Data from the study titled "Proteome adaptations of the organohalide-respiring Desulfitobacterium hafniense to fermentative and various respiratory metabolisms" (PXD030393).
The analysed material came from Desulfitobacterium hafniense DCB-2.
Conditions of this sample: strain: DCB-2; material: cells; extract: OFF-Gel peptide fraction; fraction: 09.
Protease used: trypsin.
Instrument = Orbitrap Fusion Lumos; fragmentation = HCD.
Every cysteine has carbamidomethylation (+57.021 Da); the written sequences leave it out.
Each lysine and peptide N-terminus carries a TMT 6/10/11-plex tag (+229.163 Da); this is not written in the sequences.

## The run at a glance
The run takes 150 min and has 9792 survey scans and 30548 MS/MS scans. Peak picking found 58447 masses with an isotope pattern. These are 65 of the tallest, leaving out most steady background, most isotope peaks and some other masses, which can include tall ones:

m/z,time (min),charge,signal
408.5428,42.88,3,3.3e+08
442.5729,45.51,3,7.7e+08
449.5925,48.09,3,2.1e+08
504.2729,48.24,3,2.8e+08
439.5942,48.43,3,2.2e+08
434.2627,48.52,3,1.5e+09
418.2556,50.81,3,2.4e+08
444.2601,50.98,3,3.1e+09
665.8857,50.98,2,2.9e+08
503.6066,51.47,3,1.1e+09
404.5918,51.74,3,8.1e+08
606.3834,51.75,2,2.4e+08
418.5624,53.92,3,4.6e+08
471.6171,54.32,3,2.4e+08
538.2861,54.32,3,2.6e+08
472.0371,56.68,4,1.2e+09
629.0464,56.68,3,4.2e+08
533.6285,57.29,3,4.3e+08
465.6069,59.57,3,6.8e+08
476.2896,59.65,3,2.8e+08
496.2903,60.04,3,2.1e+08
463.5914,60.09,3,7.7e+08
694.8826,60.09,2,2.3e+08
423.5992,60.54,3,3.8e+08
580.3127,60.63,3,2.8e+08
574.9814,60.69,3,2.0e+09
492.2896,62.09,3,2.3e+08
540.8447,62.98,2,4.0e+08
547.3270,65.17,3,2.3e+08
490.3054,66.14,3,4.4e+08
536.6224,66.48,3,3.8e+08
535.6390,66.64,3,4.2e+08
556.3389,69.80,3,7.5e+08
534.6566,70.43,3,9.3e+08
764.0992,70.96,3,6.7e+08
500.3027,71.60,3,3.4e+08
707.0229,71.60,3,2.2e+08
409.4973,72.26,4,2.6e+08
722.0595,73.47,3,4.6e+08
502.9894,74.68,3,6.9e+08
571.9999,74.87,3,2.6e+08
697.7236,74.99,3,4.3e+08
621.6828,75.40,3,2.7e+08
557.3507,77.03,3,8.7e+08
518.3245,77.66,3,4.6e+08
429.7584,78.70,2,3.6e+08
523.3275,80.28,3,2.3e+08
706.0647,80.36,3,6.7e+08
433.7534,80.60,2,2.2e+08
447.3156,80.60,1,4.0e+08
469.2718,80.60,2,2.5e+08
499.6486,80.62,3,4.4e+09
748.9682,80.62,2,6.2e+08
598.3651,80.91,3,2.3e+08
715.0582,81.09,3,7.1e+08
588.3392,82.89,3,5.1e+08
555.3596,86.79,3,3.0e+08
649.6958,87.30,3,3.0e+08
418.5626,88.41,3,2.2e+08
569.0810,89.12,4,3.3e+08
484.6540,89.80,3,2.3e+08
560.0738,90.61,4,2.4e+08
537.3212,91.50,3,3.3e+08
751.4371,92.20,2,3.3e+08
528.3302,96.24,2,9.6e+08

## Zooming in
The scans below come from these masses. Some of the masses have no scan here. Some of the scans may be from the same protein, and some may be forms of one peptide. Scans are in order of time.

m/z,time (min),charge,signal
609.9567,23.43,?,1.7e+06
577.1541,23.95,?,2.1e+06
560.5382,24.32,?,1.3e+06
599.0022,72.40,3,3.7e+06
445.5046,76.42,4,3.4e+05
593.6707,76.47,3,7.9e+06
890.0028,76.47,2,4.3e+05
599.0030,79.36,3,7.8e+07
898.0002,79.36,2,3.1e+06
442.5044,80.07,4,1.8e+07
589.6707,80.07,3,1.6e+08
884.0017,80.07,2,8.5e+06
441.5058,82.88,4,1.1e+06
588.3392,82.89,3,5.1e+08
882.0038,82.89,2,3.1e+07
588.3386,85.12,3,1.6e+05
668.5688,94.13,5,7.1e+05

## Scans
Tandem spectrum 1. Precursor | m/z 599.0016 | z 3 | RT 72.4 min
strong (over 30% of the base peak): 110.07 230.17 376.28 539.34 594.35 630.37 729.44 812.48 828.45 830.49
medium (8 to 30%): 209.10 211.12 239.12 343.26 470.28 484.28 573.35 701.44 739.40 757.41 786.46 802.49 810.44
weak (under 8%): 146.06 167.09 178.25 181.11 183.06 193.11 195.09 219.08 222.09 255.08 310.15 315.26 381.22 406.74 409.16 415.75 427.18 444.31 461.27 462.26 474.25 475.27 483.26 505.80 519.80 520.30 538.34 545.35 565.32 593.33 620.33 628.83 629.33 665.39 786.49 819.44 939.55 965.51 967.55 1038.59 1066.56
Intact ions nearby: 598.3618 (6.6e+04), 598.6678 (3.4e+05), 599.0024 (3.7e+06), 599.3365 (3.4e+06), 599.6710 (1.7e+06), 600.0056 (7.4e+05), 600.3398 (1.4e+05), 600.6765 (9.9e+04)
Rank 1: ITEGVTHAW(+31.99)YK (probable, 90%)
Fragment annotation:
mz,ion
110.07,H immonium
539.34,y2
830.49,b6
729.44,b5
630.37,b4
812.48,b6-18
828.45,y4
376.28,y1
230.17,whole tag
757.41,y3
701.44,a5
739.40,y3-18
573.35,b3
484.28,b7(2+)
343.26,b1
209.10,int(HA)
810.44,y4-18
239.12,int(TH)
802.49,a6
211.12,int(TH-28)
315.26,a1
475.27,b7-18(2+)
444.31,b2
181.11,int(HA-28)
520.30,b8(2+)+i
519.80,b8(2+)
310.15,int(THA)
965.51,y5
629.33,b9(2+)+i
427.18,int(HAW(+31.99))
483.26,y5(2+)
545.35,a3
967.55,b7
628.83,b9(2+)
939.55,a7
1038.59,b8
1066.56,y6

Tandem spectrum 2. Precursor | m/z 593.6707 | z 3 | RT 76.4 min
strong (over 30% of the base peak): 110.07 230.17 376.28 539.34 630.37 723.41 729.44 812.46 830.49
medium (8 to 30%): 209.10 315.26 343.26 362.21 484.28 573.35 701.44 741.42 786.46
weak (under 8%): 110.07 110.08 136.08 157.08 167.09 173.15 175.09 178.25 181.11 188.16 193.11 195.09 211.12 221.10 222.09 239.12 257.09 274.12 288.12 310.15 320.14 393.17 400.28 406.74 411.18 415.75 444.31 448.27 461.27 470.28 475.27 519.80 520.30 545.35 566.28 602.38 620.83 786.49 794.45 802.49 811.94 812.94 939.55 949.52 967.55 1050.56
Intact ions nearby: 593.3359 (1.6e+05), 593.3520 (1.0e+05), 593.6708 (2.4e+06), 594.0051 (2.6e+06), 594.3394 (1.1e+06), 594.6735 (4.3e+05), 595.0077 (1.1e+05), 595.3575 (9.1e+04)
Against scan 1, the neutral mass is about 15.99 Da lighter. Shared peaks include that scan's b4, b5, b6, b7, b7(2+), b8(2+), y1 and y2. Moved by the same mass, divided by the ion's charge: that scan's b9(2+) to 620.83, y3 to 741.42, y4 to 812.46, y5 to 949.52, y6 to 1050.56.
Rank 1: ITEGVTHAW(+15.99)YK (probable, 90%)
Fragment annotation:
mz,ion
110.07,H immonium
830.49,b6
630.37,b4
729.44,b5
812.46,y4
539.34,y2
230.17,whole tag
723.41,y3-18
376.28,y1
741.42,y3
701.44,a5
573.35,b3
343.26,b1
209.10,int(HA)
484.28,b7(2+)
315.26,a1
239.12,int(TH)
802.49,a6
444.31,b2
211.12,int(TH-28)
181.11,int(HA-28)
949.52,y5
475.27,b7-18(2+)
545.35,a3
794.45,y4-18
520.30,b8(2+)+i
967.55,b7
310.15,int(THA)
519.80,b8(2+)
411.18,int(HAW(+15.99))
1050.56,y6
939.55,a7
221.10,int(TH-18)
274.12,int(AW(+15.99))
288.12,int(TEG)
620.83,b9(2+)
602.38,a4
136.08,Y immonium

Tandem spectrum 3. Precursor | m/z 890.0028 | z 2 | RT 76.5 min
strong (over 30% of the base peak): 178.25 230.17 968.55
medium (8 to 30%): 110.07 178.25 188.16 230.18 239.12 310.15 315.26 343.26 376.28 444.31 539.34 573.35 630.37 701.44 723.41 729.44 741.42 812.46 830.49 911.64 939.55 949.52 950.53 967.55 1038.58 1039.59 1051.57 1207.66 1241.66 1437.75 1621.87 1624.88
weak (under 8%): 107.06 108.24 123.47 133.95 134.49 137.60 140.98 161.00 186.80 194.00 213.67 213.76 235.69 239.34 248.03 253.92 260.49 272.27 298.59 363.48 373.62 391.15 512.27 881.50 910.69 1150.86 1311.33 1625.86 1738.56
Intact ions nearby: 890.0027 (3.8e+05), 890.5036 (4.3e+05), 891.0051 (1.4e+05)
The same neutral mass as scan 2, at another charge and at about the same time. Recurring here: that scan's b5, b6, b7, y1, y2, y3, y4 and y5.
Rank 1: ITEGVTHAW(+15.99)YK (probable, 90%)
Fragment annotation:
mz,ion
230.17,whole tag
376.28,y1
729.44,b5
630.37,b4
315.26,a1
812.46,y4
830.49,b6
723.41,y3-18
343.26,b1
539.34,y2
701.44,a5
967.55,b7
1039.59,b8+i
950.53,y5+i
949.52,y5
1038.58,b8
573.35,b3
444.31,b2
741.42,y3
939.55,a7
110.07,H immonium
310.15,int(THA)
881.50,parent-17(2+)

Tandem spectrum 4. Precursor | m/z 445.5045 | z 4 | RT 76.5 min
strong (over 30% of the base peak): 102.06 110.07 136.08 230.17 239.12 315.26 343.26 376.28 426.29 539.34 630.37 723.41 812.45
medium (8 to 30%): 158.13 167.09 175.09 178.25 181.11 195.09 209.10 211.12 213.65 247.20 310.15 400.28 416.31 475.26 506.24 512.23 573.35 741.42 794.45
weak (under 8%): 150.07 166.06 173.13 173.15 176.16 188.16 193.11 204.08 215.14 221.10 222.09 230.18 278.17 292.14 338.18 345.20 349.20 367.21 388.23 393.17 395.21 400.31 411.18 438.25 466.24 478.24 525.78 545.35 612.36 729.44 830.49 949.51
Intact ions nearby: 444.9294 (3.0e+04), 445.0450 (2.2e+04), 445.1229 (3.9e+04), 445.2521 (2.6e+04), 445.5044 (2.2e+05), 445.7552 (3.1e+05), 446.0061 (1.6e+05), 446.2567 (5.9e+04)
Same neutral mass as scan 2, at another charge and at about the same time. Recurring here: scan 2's b4, b5, b6, y1, y2, y3, y4 and y5.
Rank 1: ITEGVTHAW(+15.99)YK (likely, 75%)
Fragment annotation:
mz,ion
230.17,whole tag
812.45,y4
376.28,y1
343.26,b1
110.07,H immonium
426.29,b2-18
539.34,y2
239.12,int(TH)
315.26,a1
630.37,b4
723.41,y3-18
136.08,Y immonium
102.06,E immonium
741.42,y3
573.35,b3
310.15,int(THA)
209.10,int(HA)
475.26,y5(2+)
211.12,int(TH-28)
181.11,int(HA-28)
794.45,y4-18
416.31,a2
512.23,int(THAW(+15.99))
830.49,b6
545.35,a3
525.78,y6(2+)
221.10,int(TH-18)
949.51,y5
395.21,int(GVTH)
411.18,int(HAW(+15.99))
729.44,b5
292.14,int(THA-18)
612.36,b4-18
338.18,int(VTH)

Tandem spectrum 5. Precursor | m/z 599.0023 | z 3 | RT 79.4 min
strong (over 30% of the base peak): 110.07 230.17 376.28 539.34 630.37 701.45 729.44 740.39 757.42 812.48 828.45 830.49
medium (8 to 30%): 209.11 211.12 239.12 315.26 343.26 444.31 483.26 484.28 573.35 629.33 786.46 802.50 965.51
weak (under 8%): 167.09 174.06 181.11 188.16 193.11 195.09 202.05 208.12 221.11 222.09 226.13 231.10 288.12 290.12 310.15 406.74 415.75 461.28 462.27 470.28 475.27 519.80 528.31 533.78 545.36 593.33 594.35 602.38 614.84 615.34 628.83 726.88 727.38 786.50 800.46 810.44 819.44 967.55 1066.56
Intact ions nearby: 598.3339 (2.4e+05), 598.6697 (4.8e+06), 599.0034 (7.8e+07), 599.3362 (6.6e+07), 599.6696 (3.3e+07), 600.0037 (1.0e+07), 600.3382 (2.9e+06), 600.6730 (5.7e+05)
Same precursor as scan 1, but 7 min later. Recurring here: that scan's b9(2+), y1, y2, y3, y4, y5, y5(2+) and y6.
Rank 1: ITEGVTHAW(+31.99)YK (probable, 90%)
Fragment annotation:
mz,ion
110.07,H immonium
828.45,y4
630.37,b4
830.49,b6
729.44,b5
757.42,y3
230.17,whole tag
539.34,y2
740.39,y3-17
812.48,b6-18
376.28,y1
701.45,a5
573.35,b3
343.26,b1
483.26,y5(2+)
209.11,int(HA)
239.12,int(TH)
484.28,b7(2+)
965.51,y5
444.31,b2
315.26,a1
802.50,a6
629.33,b9(2+)+i
211.12,int(TH-28)
181.11,int(HA-28)
628.83,b9(2+)
475.27,b7-18(2+)
1066.56,y6
545.36,a3
519.80,b8(2+)
533.78,y6(2+)
288.12,int(TEG)
310.15,int(THA)
726.88,y10(2+)
231.10,int(TE)
967.55,b7
221.11,int(TH-18)
602.38,a4
810.44,y4-18
290.12,int(AW(+31.99))

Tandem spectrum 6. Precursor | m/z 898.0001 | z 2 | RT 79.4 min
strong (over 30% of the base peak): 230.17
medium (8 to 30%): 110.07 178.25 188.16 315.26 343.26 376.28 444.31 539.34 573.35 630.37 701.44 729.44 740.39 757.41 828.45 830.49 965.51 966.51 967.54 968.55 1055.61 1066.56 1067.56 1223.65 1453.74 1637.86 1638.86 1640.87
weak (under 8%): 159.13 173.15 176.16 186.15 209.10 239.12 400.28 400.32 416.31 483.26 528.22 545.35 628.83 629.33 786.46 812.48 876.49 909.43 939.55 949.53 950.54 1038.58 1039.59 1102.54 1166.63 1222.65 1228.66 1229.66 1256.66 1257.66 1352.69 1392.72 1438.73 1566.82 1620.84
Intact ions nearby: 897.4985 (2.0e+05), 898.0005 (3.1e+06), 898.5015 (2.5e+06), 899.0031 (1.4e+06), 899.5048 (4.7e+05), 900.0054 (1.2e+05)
Same neutral mass as scan 5, at another charge and at about the same time. Recurring here: scan 5's b9(2+), y1, y2, y3, y4, y5, y5(2+) and y6.
Rank 1: ITEGVTHAW(+31.99)YK (probable, 90%)
Fragment annotation:
mz,ion
230.17,whole tag
630.37,b4
343.26,b1
315.26,a1
828.45,y4
740.39,y3-17
830.49,b6
729.44,b5
573.35,b3
376.28,y1
966.51,y5+i
1067.56,y6+i
965.51,y5
757.41,y3
1066.56,y6
701.44,a5
539.34,y2
968.55,b7+i
110.07,H immonium
967.54,b7
444.31,b2
1039.59,b8+i
812.48,b6-18
939.55,a7
545.35,a3
1038.58,b8
1257.66,b9+i
1222.65,y8
239.12,int(TH)
1256.66,b9
528.22,int(THAW(+31.99))
209.10,int(HA)
949.53,b7-18
416.31,a2
1228.66,a9
628.83,b9(2+)
483.26,y5(2+)

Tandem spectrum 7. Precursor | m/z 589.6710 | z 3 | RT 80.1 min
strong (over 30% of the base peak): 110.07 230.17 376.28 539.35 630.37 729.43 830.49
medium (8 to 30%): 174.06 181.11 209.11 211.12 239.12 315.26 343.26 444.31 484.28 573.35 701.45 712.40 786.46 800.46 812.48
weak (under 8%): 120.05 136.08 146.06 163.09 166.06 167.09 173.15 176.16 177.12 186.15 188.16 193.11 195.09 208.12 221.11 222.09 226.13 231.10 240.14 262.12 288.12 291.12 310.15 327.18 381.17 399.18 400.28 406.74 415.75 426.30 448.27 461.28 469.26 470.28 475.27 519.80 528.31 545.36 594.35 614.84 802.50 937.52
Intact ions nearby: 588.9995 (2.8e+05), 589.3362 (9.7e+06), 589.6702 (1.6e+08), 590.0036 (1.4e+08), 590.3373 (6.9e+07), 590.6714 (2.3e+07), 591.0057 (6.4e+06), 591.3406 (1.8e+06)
Relative to scan 2, the neutral mass is about 12.00 Da lighter. The peaks in common include that scan's b2, b3, b4, b6, b7(2+), b8(2+), y1 and y2. Shifted by that mass, divided by the ion's charge: scan 2's b9(2+) to 614.84, y4 to 800.46, y5 to 937.52.
Rank 1: ITEGVTHAW(+3.99)YK (probable, 90%)
Fragment annotation:
mz,ion
110.07,H immonium
230.17,whole tag
539.35,y2
376.28,y1
630.37,b4
830.49,b6
800.46,y4
343.26,b1
812.48,b6-18
209.11,int(HA)
573.35,b3
239.12,int(TH)
712.40,y3-17
315.26,a1
484.28,b7(2+)
444.31,b2
211.12,int(TH-28)
181.11,int(HA-28)
475.27,b7-18(2+)
469.26,y5(2+)
310.15,int(THA)
519.80,b8(2+)
545.36,a3
937.52,y5
802.50,a6
614.84,b9(2+)
221.11,int(TH-18)
288.12,int(TEG)
262.12,int(AW(+3.99))
399.18,int(HAW(+3.99))
136.08,Y immonium
426.30,b2-18
231.10,int(TE)

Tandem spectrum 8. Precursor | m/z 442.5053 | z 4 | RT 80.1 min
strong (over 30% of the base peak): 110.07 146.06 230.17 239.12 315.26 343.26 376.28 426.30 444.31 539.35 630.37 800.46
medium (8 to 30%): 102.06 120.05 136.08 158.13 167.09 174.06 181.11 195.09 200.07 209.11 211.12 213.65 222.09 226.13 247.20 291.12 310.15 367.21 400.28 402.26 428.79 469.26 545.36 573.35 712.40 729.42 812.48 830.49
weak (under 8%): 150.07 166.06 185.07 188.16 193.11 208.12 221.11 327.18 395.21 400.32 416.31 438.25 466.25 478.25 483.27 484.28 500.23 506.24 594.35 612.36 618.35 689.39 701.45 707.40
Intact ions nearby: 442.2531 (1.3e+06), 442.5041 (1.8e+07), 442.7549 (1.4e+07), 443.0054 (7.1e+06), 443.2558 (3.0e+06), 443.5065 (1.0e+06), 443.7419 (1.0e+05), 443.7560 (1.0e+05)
Same neutral mass as scan 7, in a different charge state and at about the same time. The peaks in common include that scan's b3, b4, b6, b7(2+), y1, y2, y4 and y5(2+).
Rank 1: ITEGVTHAW(+3.99)YK (probable, 90%)
Fragment annotation:
mz,ion
230.17,whole tag
343.26,b1
376.28,y1
110.07,H immonium
539.35,y2
426.30,b2-18
444.31,b2
239.12,int(TH)
315.26,a1
800.46,y4
630.37,b4
729.42,y3
102.06,E immonium
209.11,int(HA)
573.35,b3
310.15,int(THA)
211.12,int(TH-28)
830.49,b6
136.08,Y immonium
812.48,b6-18
181.11,int(HA-28)
712.40,y3-17
469.26,y5(2+)
545.36,a3
416.31,a2
395.21,int(GVTH)
221.11,int(TH-18)
438.25,parent-17(4+)
500.23,int(THAW(+3.99))
484.28,b7(2+)
612.36,b4-18

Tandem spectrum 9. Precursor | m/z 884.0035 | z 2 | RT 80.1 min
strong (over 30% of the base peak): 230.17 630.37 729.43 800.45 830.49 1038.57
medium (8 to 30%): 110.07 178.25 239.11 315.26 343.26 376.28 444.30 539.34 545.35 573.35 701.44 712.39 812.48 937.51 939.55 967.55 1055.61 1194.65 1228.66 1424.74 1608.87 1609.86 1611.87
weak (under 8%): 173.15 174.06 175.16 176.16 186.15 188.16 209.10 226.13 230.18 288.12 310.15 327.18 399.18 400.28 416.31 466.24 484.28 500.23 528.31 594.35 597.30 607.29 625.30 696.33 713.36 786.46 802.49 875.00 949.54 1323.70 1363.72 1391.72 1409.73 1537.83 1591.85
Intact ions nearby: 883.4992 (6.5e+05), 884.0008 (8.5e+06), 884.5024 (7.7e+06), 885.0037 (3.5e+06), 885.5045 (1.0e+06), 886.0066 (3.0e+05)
The same neutral mass as scan 8, in a different charge state and at about the same time. The peaks in common include that scan's b2, b3, b4, b6, b7(2+), y1, y2 and y4.
Rank 1: ITEGVTHAW(+3.99)YK (probable, 90%)
Fragment annotation:
mz,ion
230.17,whole tag
630.37,b4
830.49,b6
800.45,y4
729.43,b5
539.34,y2
967.55,b7
343.26,b1
376.28,y1
315.26,a1
937.51,y5
712.39,y3-17
701.44,a5
573.35,b3
1424.74,y10
1194.65,y8
444.30,b2
1228.66,b9
939.55,a7
812.48,b6-18
110.07,H immonium
545.35,a3
239.11,int(TH)
949.54,b7-18
875.00,parent-18(2+)
209.10,int(HA)
1323.70,y9
1391.72,b10
310.15,int(THA)
802.49,a6
484.28,b7(2+)
399.18,int(HAW(+3.99))
500.23,int(THAW(+3.99))
288.12,int(TEG)
416.31,a2
1363.72,a10

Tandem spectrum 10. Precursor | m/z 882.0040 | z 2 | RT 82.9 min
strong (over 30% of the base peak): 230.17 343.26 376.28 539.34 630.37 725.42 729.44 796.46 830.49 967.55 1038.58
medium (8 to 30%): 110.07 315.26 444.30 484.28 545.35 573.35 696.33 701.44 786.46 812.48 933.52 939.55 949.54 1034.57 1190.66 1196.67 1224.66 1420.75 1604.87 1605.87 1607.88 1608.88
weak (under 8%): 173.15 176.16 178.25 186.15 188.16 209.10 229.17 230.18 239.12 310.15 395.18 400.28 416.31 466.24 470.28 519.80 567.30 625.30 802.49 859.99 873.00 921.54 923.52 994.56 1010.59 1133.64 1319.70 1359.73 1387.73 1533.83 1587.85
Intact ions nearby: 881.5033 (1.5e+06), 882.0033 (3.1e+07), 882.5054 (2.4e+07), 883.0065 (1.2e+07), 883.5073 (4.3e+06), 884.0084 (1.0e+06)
Against scan 7, this peptide measures about 4.00 Da lighter. The peaks in common include that scan's b2, b3, b4, b6, b7(2+), b8(2+), y1 and y2. Moved by the same mass: that scan's y4 to 796.46, y5 to 933.52.
Rank 1: ITEGVTHAWYK (confident, 99%)
Fragment annotation:
mz,ion
230.17,whole tag
725.42,y3
830.49,b6
796.46,y4
539.34,y2
630.37,b4
729.44,b5
967.55,b7
1038.58,b8
376.28,y1
343.26,b1
315.26,a1
933.52,y5
1034.57,y6
573.35,b3
701.44,a5
812.48,b6-18
939.55,a7
1420.75,y10
444.30,b2
1190.66,y8
1224.66,b9
110.07,H immonium
949.54,b7-18
545.35,a3
484.28,b7(2+)
1196.67,a9
310.15,int(THA)
1010.59,a8
239.12,int(TH)
873.00,parent-18(2+)
519.80,b8(2+)
802.49,a6
209.10,int(HA)
1319.70,y9
1387.73,b10
1133.64,y7
1359.73,a10
395.18,int(HAW)
416.31,a2

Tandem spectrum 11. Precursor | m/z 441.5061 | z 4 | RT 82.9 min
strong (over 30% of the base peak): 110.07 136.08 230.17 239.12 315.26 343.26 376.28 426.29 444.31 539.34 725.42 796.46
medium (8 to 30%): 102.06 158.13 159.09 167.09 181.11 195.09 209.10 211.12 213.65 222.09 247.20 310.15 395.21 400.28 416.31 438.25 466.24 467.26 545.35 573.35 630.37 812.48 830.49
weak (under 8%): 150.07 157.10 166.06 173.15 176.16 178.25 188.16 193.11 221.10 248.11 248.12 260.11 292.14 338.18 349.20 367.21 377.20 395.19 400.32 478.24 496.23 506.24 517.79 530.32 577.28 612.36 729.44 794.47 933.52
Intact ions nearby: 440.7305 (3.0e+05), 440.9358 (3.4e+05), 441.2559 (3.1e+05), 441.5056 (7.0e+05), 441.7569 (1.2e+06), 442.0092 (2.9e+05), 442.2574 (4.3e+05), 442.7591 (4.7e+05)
Same neutral mass as scan 10, at another charge and at about the same time. Shared peaks include that scan's b4, b5, b6, y1, y2, y3, y4 and y5.
Rank 1: ITEGVTHAWYK (confident, 99%)
Fragment annotation:
mz,ion
230.17,whole tag
376.28,y1
343.26,b1
539.34,y2
110.07,H immonium
796.46,y4
725.42,y3
426.29,b2-18
444.31,b2
239.12,int(TH)
315.26,a1
136.08,Y immonium
102.06,E immonium
630.37,b4
310.15,int(THA)
209.10,int(HA)
573.35,b3
211.12,int(TH-28)
159.09,W immonium
830.49,b6
812.48,b6-18
181.11,int(HA-28)
545.35,a3
395.21,int(GVTH)
416.31,a2
467.26,y5(2+)
729.44,b5
221.10,int(TH-18)
292.14,int(THA-18)
338.18,int(VTH)
612.36,b4-18
933.52,y5
517.79,y6(2+)
157.10,int(GV)
395.19,int(HAW)
496.23,int(THAW)

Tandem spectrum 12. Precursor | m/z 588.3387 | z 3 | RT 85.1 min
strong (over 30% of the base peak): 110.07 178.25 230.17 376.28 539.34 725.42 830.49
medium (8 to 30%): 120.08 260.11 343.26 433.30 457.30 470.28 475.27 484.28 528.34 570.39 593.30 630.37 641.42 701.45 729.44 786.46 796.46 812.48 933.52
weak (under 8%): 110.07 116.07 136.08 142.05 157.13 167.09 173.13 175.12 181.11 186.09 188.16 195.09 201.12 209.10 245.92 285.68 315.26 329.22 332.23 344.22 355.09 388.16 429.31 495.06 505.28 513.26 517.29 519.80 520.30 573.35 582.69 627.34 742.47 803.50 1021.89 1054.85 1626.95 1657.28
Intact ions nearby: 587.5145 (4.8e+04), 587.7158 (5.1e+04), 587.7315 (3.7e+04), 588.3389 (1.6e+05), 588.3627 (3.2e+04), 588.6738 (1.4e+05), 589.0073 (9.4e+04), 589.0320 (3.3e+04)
The same neutral mass as scan 10, in a different charge state, but 2 min later. Shared peaks include that scan's b6, b7(2+), b8(2+), y1, y2, y3, y4 and y5.
Rank 1: ITEGVTHAWYK (confident, 99%)
Fragment annotation:
mz,ion
110.07,H immonium
230.17,whole tag
830.49,b6
376.28,y1
539.34,y2
725.42,y3
796.46,y4
729.44,b5
630.37,b4
812.48,b6-18
701.45,a5
475.27,b7-18(2+)
343.26,b1
933.52,y5
484.28,b7(2+)
209.10,int(HA)
573.35,b3
136.08,Y immonium
173.13,int(VT-28)
520.30,b8(2+)+i
519.80,b8(2+)
201.12,int(VT)
315.26,a1
181.11,int(HA-28)

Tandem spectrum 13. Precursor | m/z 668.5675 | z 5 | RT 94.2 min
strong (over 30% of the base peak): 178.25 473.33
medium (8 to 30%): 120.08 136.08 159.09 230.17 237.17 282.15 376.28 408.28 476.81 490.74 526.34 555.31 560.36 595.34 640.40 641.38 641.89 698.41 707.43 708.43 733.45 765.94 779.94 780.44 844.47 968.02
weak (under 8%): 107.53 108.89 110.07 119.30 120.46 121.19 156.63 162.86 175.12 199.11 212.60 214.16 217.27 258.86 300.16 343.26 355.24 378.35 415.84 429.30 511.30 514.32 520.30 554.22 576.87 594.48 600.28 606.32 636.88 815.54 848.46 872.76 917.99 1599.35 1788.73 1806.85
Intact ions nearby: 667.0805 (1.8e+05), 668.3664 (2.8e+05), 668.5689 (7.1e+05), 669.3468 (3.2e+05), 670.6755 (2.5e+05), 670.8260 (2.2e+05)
Rank 1: IKDHVTENYQM(+15.99)VVPTTWNFSPK picked at isotope +1 (possible, 60%); else IKDHVTENYQMVVPTTW(+15.99)NFSPK picked at isotope +1 (unlikely, 20%); else IKDHVTENYQMVVP(+15.99)TTWNFSPK picked at isotope +1 (unlikely, 10%); else IKDHVTENYQ(+0.98)M(+15.99)VVPTTWNFSPK (unlikely, 5%)
Fragment annotation (best match):
mz,ion
473.33,y2
230.17,whole tag
376.28,y1
698.41,b8(2+)
159.09,W immonium
120.08,F immonium
560.36,y3
780.44,b9(2+)+i
237.17,y2(2+)
708.43,y4+i
282.15,int(PTT-18)
779.94,b9(2+)
408.28,b3(2+)
526.34,b5(2+)
136.08,Y immonium
641.89,b7(2+)+i
476.81,b4(2+)
641.38,b7(2+)
707.43,y4
110.07,H immonium
815.54,b3
576.87,b6(2+)
600.28,int(PTTWN)
520.30,b9(3+)
300.16,int(PTT)
343.26,b1
199.11,int(PT)

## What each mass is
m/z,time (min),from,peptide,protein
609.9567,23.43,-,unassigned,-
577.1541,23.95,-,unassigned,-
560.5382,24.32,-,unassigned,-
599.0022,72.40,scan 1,ITEGVTHAW(+31.99)YK,Hydrogen:quinone oxidoreductase (B8FWF6)
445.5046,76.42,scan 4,ITEGVTHAW(+15.99)YK (uncertain),"Hydrogen:quinone oxidoreductase (B8FWF6), if the peptide is right"
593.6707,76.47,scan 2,ITEGVTHAW(+15.99)YK,Hydrogen:quinone oxidoreductase (B8FWF6)
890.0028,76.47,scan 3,ITEGVTHAW(+15.99)YK,Hydrogen:quinone oxidoreductase (B8FWF6)
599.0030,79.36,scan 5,ITEGVTHAW(+31.99)YK,Hydrogen:quinone oxidoreductase (B8FWF6)
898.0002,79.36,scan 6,ITEGVTHAW(+31.99)YK,Hydrogen:quinone oxidoreductase (B8FWF6)
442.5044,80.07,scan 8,ITEGVTHAW(+3.99)YK,Hydrogen:quinone oxidoreductase (B8FWF6)
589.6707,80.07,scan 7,ITEGVTHAW(+3.99)YK,Hydrogen:quinone oxidoreductase (B8FWF6)
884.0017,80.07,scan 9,ITEGVTHAW(+3.99)YK,Hydrogen:quinone oxidoreductase (B8FWF6)
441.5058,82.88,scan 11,ITEGVTHAWYK,Hydrogen:quinone oxidoreductase (B8FWF6)
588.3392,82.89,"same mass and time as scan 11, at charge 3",ITEGVTHAWYK,Hydrogen:quinone oxidoreductase (B8FWF6)
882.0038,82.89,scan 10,ITEGVTHAWYK,Hydrogen:quinone oxidoreductase (B8FWF6)
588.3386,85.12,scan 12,ITEGVTHAWYK,Hydrogen:quinone oxidoreductase (B8FWF6)
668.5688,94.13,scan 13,IKDHVTENYQM(+15.99)VVPTTWNFSPK picked at isotope +1 (modification uncertain),Hydrogen:quinone oxidoreductase (B8FWF6)

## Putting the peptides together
- Scans 1, 2, 3, 5, 6, 7, 8, 9, 10, 11, 12 and 13: 2 peptides of Hydrogen:quinone oxidoreductase (Dhaf_2742, B8FWF6). These scans cover residues 298-308 and 439-460 of its 518 residues. Scan 4 may belong here too.